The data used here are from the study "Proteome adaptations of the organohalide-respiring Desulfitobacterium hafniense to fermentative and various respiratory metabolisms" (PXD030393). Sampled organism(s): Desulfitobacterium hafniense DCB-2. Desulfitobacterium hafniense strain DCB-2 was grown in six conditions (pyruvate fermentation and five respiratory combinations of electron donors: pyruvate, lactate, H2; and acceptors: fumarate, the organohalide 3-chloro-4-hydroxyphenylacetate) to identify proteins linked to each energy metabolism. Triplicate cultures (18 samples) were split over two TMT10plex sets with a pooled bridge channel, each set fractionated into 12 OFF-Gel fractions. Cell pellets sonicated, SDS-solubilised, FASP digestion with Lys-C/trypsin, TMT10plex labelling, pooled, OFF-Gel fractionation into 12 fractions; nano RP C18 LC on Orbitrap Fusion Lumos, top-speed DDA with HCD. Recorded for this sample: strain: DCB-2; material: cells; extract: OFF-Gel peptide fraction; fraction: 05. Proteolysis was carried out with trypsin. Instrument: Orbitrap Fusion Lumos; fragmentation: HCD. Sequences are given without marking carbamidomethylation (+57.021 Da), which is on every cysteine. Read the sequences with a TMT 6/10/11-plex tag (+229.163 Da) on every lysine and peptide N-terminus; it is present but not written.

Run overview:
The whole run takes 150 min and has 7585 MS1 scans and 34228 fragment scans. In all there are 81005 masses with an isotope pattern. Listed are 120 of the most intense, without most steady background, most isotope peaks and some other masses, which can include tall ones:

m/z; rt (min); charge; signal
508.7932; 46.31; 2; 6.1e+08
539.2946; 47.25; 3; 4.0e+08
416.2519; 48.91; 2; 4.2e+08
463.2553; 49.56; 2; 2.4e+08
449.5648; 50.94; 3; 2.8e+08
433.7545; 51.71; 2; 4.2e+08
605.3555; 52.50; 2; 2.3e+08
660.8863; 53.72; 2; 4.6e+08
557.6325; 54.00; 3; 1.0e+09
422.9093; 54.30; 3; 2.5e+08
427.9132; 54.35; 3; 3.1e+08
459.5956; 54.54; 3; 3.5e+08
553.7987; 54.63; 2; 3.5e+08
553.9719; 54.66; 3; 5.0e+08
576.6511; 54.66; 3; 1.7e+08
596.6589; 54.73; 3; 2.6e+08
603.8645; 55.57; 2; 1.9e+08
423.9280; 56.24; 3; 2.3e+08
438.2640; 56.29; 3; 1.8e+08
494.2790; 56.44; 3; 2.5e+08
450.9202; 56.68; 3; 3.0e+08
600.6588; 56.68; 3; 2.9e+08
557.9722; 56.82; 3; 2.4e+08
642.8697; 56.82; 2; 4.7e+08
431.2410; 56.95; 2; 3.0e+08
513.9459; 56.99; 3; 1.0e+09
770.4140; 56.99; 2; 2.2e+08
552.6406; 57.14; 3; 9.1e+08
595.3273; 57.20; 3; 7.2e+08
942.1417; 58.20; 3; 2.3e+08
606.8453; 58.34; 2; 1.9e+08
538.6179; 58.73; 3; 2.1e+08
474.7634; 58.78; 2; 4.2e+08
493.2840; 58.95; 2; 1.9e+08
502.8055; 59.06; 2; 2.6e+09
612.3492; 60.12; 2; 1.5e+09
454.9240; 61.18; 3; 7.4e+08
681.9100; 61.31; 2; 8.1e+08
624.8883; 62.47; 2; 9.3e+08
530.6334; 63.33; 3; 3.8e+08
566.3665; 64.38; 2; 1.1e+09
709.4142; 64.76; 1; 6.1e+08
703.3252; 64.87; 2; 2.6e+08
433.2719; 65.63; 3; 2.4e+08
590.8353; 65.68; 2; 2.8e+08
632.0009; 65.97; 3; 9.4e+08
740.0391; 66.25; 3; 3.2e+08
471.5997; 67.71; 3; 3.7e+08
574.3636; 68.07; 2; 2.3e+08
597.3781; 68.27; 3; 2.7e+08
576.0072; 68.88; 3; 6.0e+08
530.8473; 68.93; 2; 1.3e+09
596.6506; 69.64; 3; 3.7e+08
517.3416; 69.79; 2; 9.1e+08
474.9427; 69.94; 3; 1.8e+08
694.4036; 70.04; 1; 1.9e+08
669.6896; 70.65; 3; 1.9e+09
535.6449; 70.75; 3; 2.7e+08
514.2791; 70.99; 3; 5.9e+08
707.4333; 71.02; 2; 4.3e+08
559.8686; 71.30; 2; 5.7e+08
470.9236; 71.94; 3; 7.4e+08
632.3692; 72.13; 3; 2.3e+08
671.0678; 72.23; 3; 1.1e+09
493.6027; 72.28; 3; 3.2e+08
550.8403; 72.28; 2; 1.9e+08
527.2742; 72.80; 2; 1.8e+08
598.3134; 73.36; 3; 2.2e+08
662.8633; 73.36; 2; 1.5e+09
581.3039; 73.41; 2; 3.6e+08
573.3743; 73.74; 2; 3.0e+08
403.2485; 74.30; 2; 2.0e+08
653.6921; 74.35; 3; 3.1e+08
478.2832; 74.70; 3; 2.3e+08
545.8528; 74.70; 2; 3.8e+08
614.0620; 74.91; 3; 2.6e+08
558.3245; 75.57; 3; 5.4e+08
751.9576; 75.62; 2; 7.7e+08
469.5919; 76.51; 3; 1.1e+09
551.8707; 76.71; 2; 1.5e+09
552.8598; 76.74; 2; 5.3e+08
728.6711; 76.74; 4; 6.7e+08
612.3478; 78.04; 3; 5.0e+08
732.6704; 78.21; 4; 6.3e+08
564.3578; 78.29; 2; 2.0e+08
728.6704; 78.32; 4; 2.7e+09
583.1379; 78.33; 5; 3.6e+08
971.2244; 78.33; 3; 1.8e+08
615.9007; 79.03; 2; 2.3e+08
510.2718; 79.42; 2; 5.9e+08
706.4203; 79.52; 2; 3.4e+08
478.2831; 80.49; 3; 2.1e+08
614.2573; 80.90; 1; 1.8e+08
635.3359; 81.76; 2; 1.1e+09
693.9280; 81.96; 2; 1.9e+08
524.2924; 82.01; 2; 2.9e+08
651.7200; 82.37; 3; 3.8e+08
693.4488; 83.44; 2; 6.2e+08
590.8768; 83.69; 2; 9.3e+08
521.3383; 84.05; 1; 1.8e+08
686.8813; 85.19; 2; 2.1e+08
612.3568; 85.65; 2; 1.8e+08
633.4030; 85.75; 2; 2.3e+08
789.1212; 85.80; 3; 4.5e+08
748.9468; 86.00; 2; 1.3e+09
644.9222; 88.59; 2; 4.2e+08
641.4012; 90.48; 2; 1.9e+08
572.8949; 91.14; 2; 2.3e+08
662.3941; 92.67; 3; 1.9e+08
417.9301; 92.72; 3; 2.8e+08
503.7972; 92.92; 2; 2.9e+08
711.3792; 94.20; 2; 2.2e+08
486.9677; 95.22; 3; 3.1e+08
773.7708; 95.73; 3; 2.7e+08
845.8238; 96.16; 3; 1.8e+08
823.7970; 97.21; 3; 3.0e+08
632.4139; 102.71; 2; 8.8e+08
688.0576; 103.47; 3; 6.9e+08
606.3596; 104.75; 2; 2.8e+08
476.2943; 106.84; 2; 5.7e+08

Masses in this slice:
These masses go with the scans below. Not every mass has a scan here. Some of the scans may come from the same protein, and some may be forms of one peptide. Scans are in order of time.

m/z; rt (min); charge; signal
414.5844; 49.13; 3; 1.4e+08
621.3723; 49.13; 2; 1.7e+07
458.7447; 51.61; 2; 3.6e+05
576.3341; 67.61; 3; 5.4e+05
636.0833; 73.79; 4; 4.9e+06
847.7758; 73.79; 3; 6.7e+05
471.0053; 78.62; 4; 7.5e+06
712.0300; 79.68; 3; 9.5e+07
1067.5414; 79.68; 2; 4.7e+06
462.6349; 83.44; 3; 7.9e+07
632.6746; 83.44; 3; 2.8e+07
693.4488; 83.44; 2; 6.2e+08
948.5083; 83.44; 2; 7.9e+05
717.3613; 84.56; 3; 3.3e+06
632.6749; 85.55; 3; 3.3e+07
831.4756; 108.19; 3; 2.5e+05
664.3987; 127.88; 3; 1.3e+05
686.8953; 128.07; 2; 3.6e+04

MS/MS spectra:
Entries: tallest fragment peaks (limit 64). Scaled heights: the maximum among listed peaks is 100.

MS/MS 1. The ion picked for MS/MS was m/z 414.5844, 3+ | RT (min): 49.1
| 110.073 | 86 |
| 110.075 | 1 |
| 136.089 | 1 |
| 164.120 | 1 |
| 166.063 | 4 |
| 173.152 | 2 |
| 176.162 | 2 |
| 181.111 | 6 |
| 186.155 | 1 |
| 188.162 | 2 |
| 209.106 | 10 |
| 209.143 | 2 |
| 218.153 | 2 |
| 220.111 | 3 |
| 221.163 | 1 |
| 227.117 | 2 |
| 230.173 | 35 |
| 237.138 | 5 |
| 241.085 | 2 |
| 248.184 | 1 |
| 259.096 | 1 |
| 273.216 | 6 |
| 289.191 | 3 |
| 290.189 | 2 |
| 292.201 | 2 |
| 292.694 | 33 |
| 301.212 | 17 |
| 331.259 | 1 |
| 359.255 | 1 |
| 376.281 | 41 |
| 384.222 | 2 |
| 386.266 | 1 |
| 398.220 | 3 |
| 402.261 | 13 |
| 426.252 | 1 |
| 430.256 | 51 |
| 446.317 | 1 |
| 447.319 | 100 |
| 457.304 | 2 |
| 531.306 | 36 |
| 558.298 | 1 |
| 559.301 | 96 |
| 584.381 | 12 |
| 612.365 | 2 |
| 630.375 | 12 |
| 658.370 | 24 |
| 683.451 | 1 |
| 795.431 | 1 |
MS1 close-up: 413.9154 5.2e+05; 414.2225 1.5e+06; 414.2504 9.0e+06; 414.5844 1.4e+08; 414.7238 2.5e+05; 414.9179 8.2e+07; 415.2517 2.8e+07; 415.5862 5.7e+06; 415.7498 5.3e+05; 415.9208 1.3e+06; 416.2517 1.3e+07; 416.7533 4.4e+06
Putative peptide: AEEVHAK 99%
Interpreted peaks: 110.073 = immonium H, 181.111 = int(HA-CO), 209.106 = int(HA), 209.143 = int(VH-CO), 230.173 = intact tag, 237.138 = int(VH), 241.085 = int(EE-H2O), 259.096 = int(EE), 273.216 = a1, 292.694 = y3++, 301.212 = b1, 359.255 = y1-NH3, 376.281 = y1, 398.220 = b5++, 402.261 = a2, 430.256 = b2, 447.319 = y2, 531.306 = a3, 559.301 = b3, 584.381 = y3, 630.375 = a4, 658.370 = b4, 683.451 = y4, 795.431 = b5

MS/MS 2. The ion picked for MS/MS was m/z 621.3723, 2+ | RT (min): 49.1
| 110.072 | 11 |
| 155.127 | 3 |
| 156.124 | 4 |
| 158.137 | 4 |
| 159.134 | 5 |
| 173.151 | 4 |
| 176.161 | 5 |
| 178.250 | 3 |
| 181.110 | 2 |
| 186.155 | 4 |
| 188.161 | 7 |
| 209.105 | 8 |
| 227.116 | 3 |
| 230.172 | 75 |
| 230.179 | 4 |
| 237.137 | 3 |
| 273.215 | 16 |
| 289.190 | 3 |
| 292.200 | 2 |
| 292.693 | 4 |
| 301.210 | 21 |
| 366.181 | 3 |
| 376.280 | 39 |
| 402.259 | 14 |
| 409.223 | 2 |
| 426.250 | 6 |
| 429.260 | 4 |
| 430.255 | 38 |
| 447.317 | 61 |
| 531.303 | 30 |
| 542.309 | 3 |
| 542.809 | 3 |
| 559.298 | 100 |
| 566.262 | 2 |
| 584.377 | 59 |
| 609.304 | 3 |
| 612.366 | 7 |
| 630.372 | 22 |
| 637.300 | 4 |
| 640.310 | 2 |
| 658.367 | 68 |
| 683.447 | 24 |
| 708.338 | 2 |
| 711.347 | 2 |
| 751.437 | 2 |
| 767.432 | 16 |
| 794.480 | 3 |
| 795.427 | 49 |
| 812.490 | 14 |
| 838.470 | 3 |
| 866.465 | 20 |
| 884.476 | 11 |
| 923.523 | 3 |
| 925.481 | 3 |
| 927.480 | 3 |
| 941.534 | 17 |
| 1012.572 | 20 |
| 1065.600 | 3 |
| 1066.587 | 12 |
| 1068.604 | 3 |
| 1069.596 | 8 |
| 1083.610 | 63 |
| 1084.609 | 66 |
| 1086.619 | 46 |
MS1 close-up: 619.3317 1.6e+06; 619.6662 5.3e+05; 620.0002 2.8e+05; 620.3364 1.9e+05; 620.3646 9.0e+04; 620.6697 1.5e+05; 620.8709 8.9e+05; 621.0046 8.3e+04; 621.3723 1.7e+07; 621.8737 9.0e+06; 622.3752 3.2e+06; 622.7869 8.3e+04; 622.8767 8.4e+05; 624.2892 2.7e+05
The same neutral mass as scan 1, at another charge and at about the same time. The peaks in common include scan 1's b2, b3, b4, b5, y1, y2, y3 and y4.
Putative peptide: AEEVHAK 99%
Interpreted peaks: 110.072 = immonium H, 181.110 = int(HA-CO), 209.105 = int(HA), 230.172 = intact tag, 237.137 = int(VH), 273.215 = a1, 301.210 = b1, 366.181 = int(EVH), 376.280 = y1, 402.259 = a2, 430.255 = b2, 447.317 = y2, 531.303 = a3, 559.298 = b3, 584.377 = y3, 612.366 = prec-H2O++, 630.372 = a4, 658.367 = b4, 683.447 = y4, 767.432 = a5, 794.480 = y5-H2O, 795.427 = b5, 812.490 = y5, 838.470 = a6, 866.465 = b6, 923.523 = y6-H2O, 941.534 = y6

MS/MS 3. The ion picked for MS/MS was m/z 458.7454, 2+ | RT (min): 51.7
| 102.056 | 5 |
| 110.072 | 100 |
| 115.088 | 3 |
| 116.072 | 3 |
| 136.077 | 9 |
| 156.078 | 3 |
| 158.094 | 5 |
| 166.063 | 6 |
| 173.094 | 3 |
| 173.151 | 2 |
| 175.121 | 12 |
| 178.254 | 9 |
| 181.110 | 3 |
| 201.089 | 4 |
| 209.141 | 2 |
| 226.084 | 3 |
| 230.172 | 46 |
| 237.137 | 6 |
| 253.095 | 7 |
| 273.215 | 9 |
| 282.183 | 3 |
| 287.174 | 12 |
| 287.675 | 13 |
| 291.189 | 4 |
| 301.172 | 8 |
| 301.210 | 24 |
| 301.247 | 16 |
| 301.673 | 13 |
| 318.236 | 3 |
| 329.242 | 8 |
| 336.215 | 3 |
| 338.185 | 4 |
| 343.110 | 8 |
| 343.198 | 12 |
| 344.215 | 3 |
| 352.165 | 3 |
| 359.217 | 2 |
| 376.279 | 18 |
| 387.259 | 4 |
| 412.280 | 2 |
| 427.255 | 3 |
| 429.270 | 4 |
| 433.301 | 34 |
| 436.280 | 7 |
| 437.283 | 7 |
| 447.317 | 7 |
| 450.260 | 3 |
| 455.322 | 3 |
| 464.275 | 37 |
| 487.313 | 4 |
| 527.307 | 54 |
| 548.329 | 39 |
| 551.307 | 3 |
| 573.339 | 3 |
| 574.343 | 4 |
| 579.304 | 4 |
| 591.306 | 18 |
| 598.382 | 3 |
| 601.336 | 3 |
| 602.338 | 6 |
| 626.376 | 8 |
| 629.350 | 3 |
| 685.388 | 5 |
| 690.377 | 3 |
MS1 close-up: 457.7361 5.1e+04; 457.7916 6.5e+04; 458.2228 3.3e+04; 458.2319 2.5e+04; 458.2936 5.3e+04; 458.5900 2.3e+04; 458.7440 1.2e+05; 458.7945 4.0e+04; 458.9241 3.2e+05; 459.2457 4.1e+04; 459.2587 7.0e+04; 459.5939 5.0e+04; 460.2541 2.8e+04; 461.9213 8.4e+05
Putative peptide: no peptide assigned

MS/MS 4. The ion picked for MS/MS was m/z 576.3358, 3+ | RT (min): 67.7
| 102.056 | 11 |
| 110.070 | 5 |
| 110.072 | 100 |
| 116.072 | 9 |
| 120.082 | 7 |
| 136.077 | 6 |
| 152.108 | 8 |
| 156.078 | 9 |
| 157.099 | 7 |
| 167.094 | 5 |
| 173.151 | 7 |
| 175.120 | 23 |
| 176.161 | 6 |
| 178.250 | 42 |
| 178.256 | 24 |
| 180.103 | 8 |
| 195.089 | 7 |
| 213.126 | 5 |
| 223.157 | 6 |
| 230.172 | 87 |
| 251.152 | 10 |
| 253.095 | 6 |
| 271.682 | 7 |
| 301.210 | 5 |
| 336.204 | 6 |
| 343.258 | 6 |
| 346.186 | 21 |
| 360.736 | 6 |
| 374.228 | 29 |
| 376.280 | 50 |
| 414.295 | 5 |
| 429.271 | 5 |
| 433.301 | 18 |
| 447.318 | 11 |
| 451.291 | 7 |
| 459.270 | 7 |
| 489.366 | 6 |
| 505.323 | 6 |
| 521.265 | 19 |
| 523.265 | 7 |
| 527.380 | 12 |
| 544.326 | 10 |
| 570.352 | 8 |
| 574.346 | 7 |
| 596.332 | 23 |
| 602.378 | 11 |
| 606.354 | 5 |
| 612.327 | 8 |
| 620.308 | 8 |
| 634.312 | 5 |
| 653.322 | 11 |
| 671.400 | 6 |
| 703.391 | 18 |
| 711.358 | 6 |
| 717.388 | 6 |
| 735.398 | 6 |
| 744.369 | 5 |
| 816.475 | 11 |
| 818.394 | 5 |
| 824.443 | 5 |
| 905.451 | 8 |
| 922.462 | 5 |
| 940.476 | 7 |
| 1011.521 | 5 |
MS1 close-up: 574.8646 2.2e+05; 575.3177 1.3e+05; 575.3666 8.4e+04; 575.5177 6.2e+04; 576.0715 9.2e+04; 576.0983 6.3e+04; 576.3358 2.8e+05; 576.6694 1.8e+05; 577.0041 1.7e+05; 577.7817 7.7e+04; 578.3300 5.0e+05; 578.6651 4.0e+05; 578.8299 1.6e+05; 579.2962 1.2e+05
Putative peptide: SGSLELHATPEK 85% or another sequence or form 15%
Interpreted peaks: 102.056 = immonium E, 110.072 = immonium H, 230.172 = intact tag, 374.228 = b2, 376.280 = y1, 505.323 = y2, 574.346 = b4, 602.378 = y3, 703.391 = b5, 816.475 = b6

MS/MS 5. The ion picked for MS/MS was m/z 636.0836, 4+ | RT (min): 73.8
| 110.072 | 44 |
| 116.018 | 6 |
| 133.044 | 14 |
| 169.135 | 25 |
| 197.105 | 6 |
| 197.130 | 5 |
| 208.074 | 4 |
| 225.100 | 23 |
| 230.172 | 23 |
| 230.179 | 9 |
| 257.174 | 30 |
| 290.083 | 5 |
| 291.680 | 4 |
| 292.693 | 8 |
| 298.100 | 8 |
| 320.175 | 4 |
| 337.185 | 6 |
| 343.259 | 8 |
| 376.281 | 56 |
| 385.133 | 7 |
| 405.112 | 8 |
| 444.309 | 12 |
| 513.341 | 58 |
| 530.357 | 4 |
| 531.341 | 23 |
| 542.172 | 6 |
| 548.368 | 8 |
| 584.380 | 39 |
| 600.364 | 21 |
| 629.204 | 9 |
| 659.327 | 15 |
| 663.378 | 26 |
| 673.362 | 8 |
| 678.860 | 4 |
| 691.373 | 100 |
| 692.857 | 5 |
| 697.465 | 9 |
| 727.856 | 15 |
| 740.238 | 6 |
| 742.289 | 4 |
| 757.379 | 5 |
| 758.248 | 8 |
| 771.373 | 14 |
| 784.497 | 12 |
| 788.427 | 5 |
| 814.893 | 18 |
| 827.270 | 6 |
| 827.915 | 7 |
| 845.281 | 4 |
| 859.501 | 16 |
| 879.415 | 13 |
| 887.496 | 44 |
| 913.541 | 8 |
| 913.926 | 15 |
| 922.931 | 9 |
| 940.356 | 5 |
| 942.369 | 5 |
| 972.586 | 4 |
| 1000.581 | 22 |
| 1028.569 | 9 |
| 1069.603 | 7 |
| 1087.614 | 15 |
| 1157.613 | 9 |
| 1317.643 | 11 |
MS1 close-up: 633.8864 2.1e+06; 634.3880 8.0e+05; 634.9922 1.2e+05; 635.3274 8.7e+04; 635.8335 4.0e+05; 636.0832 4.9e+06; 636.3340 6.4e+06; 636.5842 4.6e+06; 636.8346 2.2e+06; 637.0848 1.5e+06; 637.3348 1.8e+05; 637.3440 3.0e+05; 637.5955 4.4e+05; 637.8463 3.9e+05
Putative peptide: LTSCPVISHCEDESLAHK 99%
Interpreted peaks: 110.072 = immonium H, 133.044 = immonium C(cam), 169.135 = int(PV-CO), 197.105 = int(SH-CO), 197.130 = int(PV), 225.100 = int(SH), 230.172 = intact tag, 257.174 = y2++, 290.083 = int(CE), 292.693 = y3++, 298.100 = int(HC), 343.259 = b1, 376.281 = y1, 385.133 = int(SHC), 405.112 = int(CED), 444.309 = b2, 513.341 = y2, 531.341 = b3, 542.172 = int(HCED), 584.380 = y3, 659.327 = y9++, 663.378 = a4, 673.362 = b4-H2O, 691.373 = b4, 692.857 = b10++, 697.465 = y4, 727.856 = y10++, 757.379 = b11++, 771.373 = y11++, 784.497 = y5, 788.427 = b5, 814.893 = b12++, 827.915 = y12++, 859.501 = a6, 879.415 = b13++, 887.496 = b6, 913.541 = y6, 913.926 = b14-H2O++, 922.931 = b14++, 972.586 = a7, 1000.581 = b7, 1028.569 = y7, 1069.603 = b8-H2O, 1087.614 = b8, 1157.613 = y8, 1317.643 = y9

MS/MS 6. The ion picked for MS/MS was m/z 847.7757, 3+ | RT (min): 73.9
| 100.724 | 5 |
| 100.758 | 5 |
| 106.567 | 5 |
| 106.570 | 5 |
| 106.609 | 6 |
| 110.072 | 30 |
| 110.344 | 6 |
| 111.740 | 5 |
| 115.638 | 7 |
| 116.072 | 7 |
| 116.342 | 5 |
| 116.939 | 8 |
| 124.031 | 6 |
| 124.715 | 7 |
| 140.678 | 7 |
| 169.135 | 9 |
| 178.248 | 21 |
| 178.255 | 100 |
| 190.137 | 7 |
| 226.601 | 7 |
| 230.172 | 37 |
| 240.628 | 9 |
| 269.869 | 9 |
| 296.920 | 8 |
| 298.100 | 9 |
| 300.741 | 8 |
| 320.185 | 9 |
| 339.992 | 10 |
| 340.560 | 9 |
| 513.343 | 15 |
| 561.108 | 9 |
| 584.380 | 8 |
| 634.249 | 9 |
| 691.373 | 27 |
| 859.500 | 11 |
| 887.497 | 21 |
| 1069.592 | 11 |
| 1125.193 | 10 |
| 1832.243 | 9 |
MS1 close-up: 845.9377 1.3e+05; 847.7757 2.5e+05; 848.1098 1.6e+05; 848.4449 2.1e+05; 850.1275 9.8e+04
Same neutral mass as scan 5, at another charge and at about the same time. Shared peaks include that scan's b4, b6, y2 and y3.
Putative peptide: LTSCPVISHCEDESLAHK 60% or another sequence or form 40%
Interpreted peaks: 110.072 = immonium H, 230.172 = intact tag, 513.343 = y2, 584.380 = y3, 691.373 = b4, 887.497 = b6, 1069.592 = b8-H2O

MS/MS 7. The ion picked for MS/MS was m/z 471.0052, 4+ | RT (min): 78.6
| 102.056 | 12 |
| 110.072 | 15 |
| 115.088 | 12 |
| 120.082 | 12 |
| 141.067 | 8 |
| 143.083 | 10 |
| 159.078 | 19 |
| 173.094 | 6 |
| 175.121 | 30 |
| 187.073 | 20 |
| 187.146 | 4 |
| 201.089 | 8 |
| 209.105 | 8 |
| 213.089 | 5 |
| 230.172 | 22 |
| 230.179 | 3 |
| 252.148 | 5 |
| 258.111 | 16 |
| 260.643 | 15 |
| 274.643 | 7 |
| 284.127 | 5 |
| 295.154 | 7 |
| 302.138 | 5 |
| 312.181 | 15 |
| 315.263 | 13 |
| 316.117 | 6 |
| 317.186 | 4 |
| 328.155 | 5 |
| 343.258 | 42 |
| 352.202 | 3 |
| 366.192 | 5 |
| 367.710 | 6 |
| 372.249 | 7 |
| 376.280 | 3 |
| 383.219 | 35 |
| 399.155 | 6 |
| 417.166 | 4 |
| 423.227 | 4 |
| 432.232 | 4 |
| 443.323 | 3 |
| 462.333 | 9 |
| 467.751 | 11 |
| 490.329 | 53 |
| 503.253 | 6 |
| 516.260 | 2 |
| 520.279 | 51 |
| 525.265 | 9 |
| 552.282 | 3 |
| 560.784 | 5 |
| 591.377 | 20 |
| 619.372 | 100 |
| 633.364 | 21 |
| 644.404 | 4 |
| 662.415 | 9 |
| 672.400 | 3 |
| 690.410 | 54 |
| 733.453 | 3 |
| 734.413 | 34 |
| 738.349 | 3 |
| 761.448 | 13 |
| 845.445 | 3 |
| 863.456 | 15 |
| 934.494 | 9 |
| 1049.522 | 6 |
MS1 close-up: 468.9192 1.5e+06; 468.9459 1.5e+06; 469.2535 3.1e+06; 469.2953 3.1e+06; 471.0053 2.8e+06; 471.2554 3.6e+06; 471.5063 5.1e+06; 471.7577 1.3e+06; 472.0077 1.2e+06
Putative peptide: LFQ[+0.9840]AAADAETLHAHR 99%
Interpreted peaks: 102.056 = immonium E, 110.072 = immonium H, 115.088 = int(AA-CO), 120.082 = immonium F, 143.083 = int(AA), 159.078 = int(AD-CO), 173.094 = int(Q[+0.9840]A-CO), 175.121 = y1, 187.073 = int(AD), 201.089 = int(Q[+0.9840]A), 209.105 = int(HA), 230.172 = intact tag, 258.111 = int(AAD), 260.643 = y4++, 284.127 = int(AET-H2O), 295.154 = y2-NH3, 302.138 = int(AET), 312.181 = y2, 315.263 = a1, 316.117 = int(DAE), 317.186 = y5++, 343.258 = b1, 352.202 = int(TLH), 366.192 = y3-NH3, 367.710 = y6++, 383.219 = y3, 417.166 = int(DAET), 423.227 = y7-H2O++, 432.232 = y7++, 462.333 = a2, 467.751 = y8++, 490.329 = b2, 503.253 = y4-NH3, 516.260 = y9-H2O++, 520.279 = y4, 525.265 = y9++, 560.784 = y10++, 591.377 = a3, 619.372 = b3, 633.364 = y5, 662.415 = a4, 672.400 = b4-H2O, 690.410 = b4, 733.453 = a5, 734.413 = y6, 761.448 = b5, 845.445 = y7-H2O, 863.456 = y7, 934.494 = y8, 1049.522 = y9

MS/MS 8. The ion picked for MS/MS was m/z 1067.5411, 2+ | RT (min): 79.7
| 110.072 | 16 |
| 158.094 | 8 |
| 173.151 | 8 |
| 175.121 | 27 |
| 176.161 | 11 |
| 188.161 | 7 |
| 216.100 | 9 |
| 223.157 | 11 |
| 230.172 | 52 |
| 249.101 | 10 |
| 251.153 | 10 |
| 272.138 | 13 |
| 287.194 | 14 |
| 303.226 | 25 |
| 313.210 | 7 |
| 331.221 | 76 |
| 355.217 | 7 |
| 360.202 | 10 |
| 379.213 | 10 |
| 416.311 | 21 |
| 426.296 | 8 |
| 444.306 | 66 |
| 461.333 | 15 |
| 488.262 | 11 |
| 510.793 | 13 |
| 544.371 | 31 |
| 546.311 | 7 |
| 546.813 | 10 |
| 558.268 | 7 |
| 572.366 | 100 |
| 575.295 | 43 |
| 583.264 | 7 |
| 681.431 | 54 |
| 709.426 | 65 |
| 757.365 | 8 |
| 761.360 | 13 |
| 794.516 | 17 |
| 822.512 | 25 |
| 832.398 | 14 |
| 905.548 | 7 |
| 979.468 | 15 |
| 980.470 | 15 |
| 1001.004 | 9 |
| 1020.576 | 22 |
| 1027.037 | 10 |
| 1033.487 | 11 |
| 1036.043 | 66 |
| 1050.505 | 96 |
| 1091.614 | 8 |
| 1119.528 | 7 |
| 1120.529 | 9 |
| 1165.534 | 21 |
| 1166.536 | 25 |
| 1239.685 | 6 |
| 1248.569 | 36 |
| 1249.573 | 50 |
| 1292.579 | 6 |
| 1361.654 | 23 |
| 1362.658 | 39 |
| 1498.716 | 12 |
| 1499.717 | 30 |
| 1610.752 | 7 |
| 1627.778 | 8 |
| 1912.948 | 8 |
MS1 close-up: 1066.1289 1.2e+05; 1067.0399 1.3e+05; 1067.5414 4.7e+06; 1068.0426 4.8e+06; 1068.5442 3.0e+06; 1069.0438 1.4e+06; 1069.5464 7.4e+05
Putative peptide: TLQHLM[+15.9949]DAFAGESQANR 99%
Interpreted peaks: 110.072 = immonium H, 158.094 = y1-NH3, 175.121 = y1, 216.100 = int(SQ), 223.157 = int(HL-CO), 230.172 = intact tag, 251.153 = int(HL), 272.138 = y2-NH3, 303.226 = a1, 331.221 = b1, 360.202 = y3, 379.213 = int(LQH), 416.311 = a2, 426.296 = b2-H2O, 444.306 = b2, 488.262 = y4, 544.371 = a3, 558.268 = y5-NH3, 572.366 = b3, 575.295 = y5, 681.431 = a4, 709.426 = b4, 761.360 = y7, 794.516 = a5, 822.512 = b5, 832.398 = y8, 905.548 = b6-CH4SO, 979.468 = y9, 980.470 = y9 iso1, 1020.576 = b7-CH4SO, 1033.487 = y10-NH3, 1050.505 = y10, 1091.614 = b8-CH4SO, 1165.534 = y11, 1166.536 = y11 iso1, 1248.569 = y12-CH4SO, 1249.573 = y12-CH4SO iso1, 1361.654 = y13-CH4SO, 1498.716 = y14-CH4SO

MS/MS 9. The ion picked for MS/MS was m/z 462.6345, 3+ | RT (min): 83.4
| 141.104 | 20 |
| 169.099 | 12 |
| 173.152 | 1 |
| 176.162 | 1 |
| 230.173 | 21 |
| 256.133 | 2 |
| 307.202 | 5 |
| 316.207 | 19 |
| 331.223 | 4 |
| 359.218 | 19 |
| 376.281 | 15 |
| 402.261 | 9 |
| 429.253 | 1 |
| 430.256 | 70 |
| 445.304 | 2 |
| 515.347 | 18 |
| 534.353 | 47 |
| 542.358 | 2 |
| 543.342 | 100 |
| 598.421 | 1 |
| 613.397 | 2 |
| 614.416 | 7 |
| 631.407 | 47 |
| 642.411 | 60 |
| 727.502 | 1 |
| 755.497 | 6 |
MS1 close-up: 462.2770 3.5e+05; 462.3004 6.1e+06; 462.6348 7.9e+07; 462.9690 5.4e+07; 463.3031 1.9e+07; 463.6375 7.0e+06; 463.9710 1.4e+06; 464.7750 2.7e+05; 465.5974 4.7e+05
Putative peptide: EAIVIPASK 99%
Interpreted peaks: 141.104 = int(PA-CO), 169.099 = int(PA), 230.173 = intact tag, 256.133 = int(PAS), 307.202 = y4-H2O++, 316.207 = y4++, 331.223 = a1, 359.218 = b1, 376.281 = y1, 402.261 = a2, 430.256 = b2, 445.304 = y2-H2O, 515.347 = a3, 534.353 = y3, 543.342 = b3, 613.397 = y4-H2O, 614.416 = a4, 631.407 = y4, 642.411 = b4, 727.502 = a5, 755.497 = b5

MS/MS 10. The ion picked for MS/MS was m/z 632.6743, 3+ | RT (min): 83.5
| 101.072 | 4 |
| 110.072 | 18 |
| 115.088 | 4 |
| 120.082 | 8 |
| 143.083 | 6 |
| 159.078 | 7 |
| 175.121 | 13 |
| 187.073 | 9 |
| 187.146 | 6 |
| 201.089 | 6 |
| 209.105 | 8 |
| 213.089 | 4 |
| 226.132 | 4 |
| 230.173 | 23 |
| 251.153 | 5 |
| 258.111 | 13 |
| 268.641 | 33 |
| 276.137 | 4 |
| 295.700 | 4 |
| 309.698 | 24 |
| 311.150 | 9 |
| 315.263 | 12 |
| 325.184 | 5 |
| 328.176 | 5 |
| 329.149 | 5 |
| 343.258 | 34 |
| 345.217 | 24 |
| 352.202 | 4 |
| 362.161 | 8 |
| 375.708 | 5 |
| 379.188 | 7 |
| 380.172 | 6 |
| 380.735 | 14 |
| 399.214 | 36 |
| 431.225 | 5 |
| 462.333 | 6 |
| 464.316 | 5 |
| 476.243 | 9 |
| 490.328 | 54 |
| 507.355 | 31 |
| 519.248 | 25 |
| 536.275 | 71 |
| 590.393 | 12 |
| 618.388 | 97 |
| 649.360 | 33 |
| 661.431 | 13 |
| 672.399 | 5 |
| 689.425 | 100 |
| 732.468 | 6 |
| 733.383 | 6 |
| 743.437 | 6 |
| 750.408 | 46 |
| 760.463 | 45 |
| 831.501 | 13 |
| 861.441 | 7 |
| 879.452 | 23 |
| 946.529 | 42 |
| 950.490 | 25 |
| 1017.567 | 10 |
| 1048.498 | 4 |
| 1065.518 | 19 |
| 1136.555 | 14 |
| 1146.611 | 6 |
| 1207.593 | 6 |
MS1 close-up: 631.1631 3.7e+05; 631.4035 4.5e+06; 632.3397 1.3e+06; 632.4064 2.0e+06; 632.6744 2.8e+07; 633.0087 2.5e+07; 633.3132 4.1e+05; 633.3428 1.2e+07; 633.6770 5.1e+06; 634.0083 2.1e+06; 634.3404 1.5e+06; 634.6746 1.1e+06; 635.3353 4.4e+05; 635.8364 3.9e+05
Against scan 7, the neutral mass is about 15.01 Da heavier. Shared peaks include scan 7's b1, b2 and y1.
Putative peptide: LFQAAADAETLHAH[+15.9949]R 90%
Interpreted peaks: 101.072 = immonium Q, 110.072 = immonium H, 115.088 = int(AA-CO), 120.082 = immonium F, 143.083 = int(AA), 159.078 = int(AD-CO), 175.121 = y1, 187.073 = int(AD), 201.089 = int(AE), 209.105 = int(HA), 230.173 = intact tag, 251.153 = int(LH), 258.111 = int(AAD), 268.641 = y4++, 276.137 = int(FQ), 311.150 = y2-NH3, 315.263 = a1, 325.184 = y5++, 328.176 = y2, 329.149 = int(AAAD), 343.258 = b1, 352.202 = int(TLH), 362.161 = int(HAH[+15.9949]), 375.708 = y6++, 399.214 = y3, 431.225 = y7-H2O++, 462.333 = a2, 490.328 = b2, 519.248 = y4-NH3, 536.275 = y4, 590.393 = a3, 618.388 = b3, 649.360 = y5, 661.431 = a4, 672.399 = b4-NH3, 689.425 = b4, 732.468 = a5, 733.383 = y6-NH3, 743.437 = b5-NH3, 750.408 = y6, 760.463 = b5, 831.501 = b6, 879.452 = y7, 946.529 = b7, 950.490 = y8, 1017.567 = b8, 1048.498 = y9-NH3, 1065.518 = y9, 1136.555 = y10, 1146.611 = b9, 1207.593 = y11

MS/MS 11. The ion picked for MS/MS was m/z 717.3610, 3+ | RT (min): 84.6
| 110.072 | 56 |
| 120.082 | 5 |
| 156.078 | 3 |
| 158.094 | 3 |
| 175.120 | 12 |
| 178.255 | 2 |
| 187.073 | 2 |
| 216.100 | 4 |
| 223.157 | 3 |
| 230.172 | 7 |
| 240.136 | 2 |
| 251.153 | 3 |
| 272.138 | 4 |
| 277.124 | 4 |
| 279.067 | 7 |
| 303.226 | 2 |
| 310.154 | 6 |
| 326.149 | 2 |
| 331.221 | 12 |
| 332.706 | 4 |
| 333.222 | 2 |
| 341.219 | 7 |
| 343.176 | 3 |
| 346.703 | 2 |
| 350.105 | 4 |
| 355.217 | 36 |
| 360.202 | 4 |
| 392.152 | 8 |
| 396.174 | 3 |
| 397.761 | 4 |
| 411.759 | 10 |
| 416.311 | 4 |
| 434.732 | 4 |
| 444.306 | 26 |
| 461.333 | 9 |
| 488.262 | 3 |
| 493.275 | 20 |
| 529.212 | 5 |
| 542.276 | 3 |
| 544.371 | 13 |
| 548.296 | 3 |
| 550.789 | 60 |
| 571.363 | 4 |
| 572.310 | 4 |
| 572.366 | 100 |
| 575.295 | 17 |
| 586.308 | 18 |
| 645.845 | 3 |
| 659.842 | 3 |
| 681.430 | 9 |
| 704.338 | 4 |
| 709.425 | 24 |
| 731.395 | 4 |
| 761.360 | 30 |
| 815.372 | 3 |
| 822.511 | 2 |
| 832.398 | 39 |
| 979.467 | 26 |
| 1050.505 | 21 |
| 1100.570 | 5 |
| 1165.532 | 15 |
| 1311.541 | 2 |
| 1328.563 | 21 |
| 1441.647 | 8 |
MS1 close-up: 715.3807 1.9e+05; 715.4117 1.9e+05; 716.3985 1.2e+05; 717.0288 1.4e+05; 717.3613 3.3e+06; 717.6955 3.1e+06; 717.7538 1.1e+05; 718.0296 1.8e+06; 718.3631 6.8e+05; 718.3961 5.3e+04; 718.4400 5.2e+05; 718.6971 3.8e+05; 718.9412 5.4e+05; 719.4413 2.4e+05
Relative to scan 8, the neutral mass is about 15.99 Da heavier. The peaks in common include that scan's y3, y4, y5, y7, y8, y9, y10 and y11.
Putative peptide: TLQHLM[+31.9898]DAFAGESQANR 90%
Interpreted peaks: 110.072 = immonium H, 120.082 = immonium F, 158.094 = y1-NH3, 175.120 = y1, 187.073 = int(DA), 216.100 = int(SQ), 223.157 = int(HL-CO), 230.172 = intact tag, 251.153 = int(HL), 272.138 = y2-NH3, 277.124 = int(LM[+31.9898]), 279.067 = int(M[+31.9898]D), 303.226 = a1, 331.221 = b1, 343.176 = y3-NH3, 346.703 = b4-NH3++, 350.105 = int(M[+31.9898]DA), 355.217 = b4++, 360.202 = y3, 392.152 = int(LM[+31.9898]D), 411.759 = b5++, 416.311 = a2, 444.306 = b2, 488.262 = y4, 493.275 = b6++, 529.212 = int(HLM[+31.9898]D), 542.276 = b7-NH3++, 544.371 = a3, 550.789 = b7++, 572.366 = b3, 575.295 = y5, 586.308 = b8++, 659.842 = b9++, 681.430 = a4, 704.338 = y6, 709.425 = b4, 761.360 = y7, 815.372 = y8-NH3, 822.511 = b5, 832.398 = y8, 979.467 = y9, 1050.505 = y10, 1100.570 = b7, 1165.532 = y11, 1311.541 = y12-NH3, 1328.563 = y12, 1441.647 = y13

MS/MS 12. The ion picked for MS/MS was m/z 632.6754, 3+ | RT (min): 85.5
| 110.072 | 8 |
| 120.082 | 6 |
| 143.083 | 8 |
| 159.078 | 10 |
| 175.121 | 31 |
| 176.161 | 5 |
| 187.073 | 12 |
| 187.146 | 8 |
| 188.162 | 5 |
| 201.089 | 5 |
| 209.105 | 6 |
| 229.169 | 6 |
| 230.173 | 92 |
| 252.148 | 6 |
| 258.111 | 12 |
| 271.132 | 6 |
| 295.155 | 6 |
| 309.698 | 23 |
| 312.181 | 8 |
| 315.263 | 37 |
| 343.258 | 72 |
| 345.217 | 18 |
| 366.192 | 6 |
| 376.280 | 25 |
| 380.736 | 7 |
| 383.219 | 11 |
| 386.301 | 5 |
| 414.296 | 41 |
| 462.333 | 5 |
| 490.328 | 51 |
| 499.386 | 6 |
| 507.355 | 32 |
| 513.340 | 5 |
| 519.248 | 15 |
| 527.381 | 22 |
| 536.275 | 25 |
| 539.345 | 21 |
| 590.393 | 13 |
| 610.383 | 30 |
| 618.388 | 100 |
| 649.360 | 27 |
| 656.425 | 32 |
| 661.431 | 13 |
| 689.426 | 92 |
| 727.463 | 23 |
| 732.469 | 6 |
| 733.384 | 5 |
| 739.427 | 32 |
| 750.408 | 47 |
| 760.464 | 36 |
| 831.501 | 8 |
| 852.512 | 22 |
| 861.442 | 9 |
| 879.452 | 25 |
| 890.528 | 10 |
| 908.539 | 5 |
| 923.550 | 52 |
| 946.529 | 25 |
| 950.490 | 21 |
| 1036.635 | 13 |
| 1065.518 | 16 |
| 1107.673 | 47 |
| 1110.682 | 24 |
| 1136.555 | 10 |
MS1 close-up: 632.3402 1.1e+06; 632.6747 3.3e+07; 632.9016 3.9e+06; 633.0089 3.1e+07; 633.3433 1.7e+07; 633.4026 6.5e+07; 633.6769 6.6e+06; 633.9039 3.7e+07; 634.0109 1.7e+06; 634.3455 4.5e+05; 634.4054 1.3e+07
The same precursor as scan 10, but 2 min later. A modification may sit on another residue here, which would move the fragments between the two sites. Shared peaks include scan 10's y1, y4, y5, y6, y7, y8, y9 and y10.
Putative peptide: LFQAAADAETLH[+15.9949]AHR 90%
Interpreted peaks: 110.072 = immonium H, 120.082 = immonium F, 143.083 = int(AA), 159.078 = int(AD-CO), 175.121 = y1, 187.073 = int(AD), 201.089 = int(AE), 209.105 = int(AH), 230.173 = intact tag, 258.111 = int(AAD), 295.155 = y2-NH3, 312.181 = y2, 315.263 = a1, 343.258 = b1, 366.192 = y3-NH3, 383.219 = y3, 462.333 = a2, 490.328 = b2, 519.248 = y4-NH3, 536.275 = y4, 590.393 = a3, 618.388 = b3, 649.360 = y5, 661.431 = a4, 689.426 = b4, 732.469 = a5, 733.384 = y6-NH3, 750.408 = y6, 760.464 = b5, 831.501 = b6, 879.452 = y7, 946.529 = b7, 950.490 = y8, 1065.518 = y9, 1136.555 = y10

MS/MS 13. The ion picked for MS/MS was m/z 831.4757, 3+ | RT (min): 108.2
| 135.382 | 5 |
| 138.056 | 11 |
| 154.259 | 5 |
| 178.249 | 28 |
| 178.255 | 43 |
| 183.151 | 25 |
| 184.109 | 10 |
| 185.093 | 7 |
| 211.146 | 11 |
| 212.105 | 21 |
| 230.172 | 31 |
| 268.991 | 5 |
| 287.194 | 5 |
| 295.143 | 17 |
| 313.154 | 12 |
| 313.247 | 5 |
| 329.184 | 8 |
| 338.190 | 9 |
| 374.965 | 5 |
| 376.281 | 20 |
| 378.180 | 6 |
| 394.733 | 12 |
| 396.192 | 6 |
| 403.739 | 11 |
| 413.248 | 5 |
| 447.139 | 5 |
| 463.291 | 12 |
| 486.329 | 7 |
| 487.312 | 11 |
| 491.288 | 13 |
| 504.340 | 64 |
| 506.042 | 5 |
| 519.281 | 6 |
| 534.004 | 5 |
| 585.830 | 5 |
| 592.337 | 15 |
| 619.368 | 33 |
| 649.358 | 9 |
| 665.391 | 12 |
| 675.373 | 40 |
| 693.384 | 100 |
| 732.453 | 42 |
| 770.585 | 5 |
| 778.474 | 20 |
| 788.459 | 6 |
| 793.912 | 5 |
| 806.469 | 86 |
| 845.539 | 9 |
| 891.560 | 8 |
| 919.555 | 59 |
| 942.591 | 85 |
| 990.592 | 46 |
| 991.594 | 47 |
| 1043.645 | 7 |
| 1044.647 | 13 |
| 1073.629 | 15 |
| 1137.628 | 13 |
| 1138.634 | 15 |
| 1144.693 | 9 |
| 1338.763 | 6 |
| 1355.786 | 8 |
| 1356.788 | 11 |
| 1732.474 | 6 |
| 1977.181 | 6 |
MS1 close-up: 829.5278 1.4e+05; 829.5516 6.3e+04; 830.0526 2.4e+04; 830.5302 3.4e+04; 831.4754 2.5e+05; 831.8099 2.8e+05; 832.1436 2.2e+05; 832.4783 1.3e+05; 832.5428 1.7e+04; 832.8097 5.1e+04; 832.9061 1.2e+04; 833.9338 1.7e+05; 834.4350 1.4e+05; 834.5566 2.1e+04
Putative peptide: GGFTTILAM[+15.9949]PNTTPILDQK 99%
Interpreted peaks: 183.151 = int(PI-CO), 184.109 = int(PN-CO), 211.146 = int(PI), 212.105 = int(PN), 230.172 = intact tag, 287.194 = b1, 295.143 = int(PNT-H2O), 313.154 = int(PNT), 376.281 = y1, 463.291 = a3, 486.329 = y2-H2O, 487.312 = y2-NH3, 491.288 = b3, 504.340 = y2, 592.337 = b4, 619.368 = y3, 665.391 = a5, 675.373 = b5-H2O, 693.384 = b5, 732.453 = y4, 778.474 = a6, 788.459 = b6-H2O, 806.469 = b6, 845.539 = y5, 891.560 = a7, 919.555 = b7, 942.591 = y6, 990.592 = b8, 991.594 = b8 iso1, 1043.645 = y7, 1073.629 = b9-CH4SO, 1137.628 = b9, 1138.634 = b9 iso1, 1144.693 = y8, 1338.763 = y10-NH3, 1355.786 = y10, 1356.788 = y10 iso1

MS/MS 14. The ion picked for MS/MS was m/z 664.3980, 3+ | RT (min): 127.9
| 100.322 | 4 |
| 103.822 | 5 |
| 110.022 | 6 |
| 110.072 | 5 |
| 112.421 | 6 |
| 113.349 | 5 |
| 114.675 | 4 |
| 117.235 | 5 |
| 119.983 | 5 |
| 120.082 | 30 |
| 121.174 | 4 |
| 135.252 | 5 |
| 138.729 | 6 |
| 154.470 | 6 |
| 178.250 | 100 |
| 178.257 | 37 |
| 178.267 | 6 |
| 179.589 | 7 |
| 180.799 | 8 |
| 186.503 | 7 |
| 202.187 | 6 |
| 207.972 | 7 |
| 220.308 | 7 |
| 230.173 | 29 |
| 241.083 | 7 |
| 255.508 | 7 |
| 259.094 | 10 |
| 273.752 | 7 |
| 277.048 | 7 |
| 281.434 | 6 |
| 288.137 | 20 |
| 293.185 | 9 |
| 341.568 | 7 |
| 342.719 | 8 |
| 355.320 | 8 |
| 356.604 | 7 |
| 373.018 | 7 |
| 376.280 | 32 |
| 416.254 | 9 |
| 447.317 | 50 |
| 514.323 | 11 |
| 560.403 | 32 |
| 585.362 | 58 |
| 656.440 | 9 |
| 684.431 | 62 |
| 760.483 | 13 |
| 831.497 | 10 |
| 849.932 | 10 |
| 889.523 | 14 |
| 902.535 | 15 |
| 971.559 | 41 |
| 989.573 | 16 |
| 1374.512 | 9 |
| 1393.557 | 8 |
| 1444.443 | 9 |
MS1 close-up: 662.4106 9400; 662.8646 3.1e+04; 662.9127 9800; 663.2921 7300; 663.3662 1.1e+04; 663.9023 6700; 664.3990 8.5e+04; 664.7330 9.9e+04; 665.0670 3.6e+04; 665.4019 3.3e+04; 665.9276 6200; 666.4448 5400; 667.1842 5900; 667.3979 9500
Putative peptide: AVNAVFASIEEALAK 99%
Interpreted peaks: 120.082 = immonium F, 230.173 = intact tag, 241.083 = int(EE-H2O), 259.094 = int(EE), 376.280 = y1, 447.317 = y2, 514.323 = b3, 560.403 = y3, 585.362 = b4, 656.440 = a5, 684.431 = b5, 760.483 = y5, 831.497 = b6, 889.523 = y6, 902.535 = b7, 971.559 = b8-H2O, 989.573 = b8

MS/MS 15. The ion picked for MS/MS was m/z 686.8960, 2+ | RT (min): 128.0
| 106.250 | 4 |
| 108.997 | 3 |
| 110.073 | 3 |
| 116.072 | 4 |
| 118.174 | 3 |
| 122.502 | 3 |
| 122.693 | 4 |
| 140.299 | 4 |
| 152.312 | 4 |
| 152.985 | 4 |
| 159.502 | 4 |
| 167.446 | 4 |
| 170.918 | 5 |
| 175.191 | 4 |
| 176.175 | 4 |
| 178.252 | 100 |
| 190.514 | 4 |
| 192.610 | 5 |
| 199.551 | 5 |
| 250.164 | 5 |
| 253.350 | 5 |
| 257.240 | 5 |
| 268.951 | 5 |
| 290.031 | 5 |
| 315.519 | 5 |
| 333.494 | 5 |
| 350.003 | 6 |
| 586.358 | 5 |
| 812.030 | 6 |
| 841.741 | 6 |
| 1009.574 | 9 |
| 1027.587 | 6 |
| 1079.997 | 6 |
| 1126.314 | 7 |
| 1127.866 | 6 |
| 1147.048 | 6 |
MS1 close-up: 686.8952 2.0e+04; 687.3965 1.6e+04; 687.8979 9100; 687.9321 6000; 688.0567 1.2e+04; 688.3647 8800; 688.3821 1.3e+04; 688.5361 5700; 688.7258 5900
Putative peptide: none found

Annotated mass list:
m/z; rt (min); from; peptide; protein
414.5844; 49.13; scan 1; AEEVHAK; Rubrerythrin (B8FT92)
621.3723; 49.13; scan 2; AEEVHAK; Rubrerythrin (B8FT92)
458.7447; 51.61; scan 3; not assigned; -
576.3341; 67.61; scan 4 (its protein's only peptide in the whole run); SGSLELHATPEK; 4Fe-4S ferredoxin iron-sulfur binding domain protein (B8FUA2) (rests on one peptide)
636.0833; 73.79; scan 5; LTSCPVISHCEDESLAHK; pyrC
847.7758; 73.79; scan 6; LTSCPVISHCEDESLAHK (uncertain); pyrC, if the peptide is right
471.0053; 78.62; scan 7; LFQ[+0.9840]AAADAETLHAHR; Rubrerythrin (B8FT92)
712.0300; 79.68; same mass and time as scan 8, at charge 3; TLQHLM[+15.9949]DAFAGESQANR; Rubrerythrin (B8FT92)
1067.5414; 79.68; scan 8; TLQHLM[+15.9949]DAFAGESQANR; Rubrerythrin (B8FT92)
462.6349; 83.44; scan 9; EAIVIPASK; Histone family protein DNA-binding protein (B8FZC1)
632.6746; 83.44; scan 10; LFQAAADAETLHAH[+15.9949]R; Rubrerythrin (B8FT92)
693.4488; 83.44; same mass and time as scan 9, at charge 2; EAIVIPASK; Histone family protein DNA-binding protein (B8FZC1)
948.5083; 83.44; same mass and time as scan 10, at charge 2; LFQAAADAETLHAH[+15.9949]R; Rubrerythrin (B8FT92)
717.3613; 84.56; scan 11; TLQHLM[+31.9898]DAFAGESQANR; Rubrerythrin (B8FT92)
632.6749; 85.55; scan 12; LFQAAADAETLH[+15.9949]AHR; Rubrerythrin (B8FT92)
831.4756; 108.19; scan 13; GGFTTILAM[+15.9949]PNTTPILDQK; pyrC
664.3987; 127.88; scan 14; AVNAVFASIEEALAK; Histone family protein DNA-binding protein (B8FZC1)
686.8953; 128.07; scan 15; not assigned; -

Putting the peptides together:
- Scans 1, 2, 7, 8, 10, 11 and 12: 3 peptides of Rubrerythrin (Dhaf_2295, B8FT92). These scans cover residues 6-22, 42-56 and 111-117 of its 164 residues.
- Scans 5 and 13: 2 peptides of Dihydroorotase (pyrC, B8FT12). These scans cover residues 92-110 and 179-196 of its 434 residues. Scan 6 may belong here too.
- Scans 9 and 14: 2 peptides of Histone family protein DNA-binding protein (Dhaf_0135, B8FZC1). These scans cover residues 24-38 and 67-75 of its 91 residues.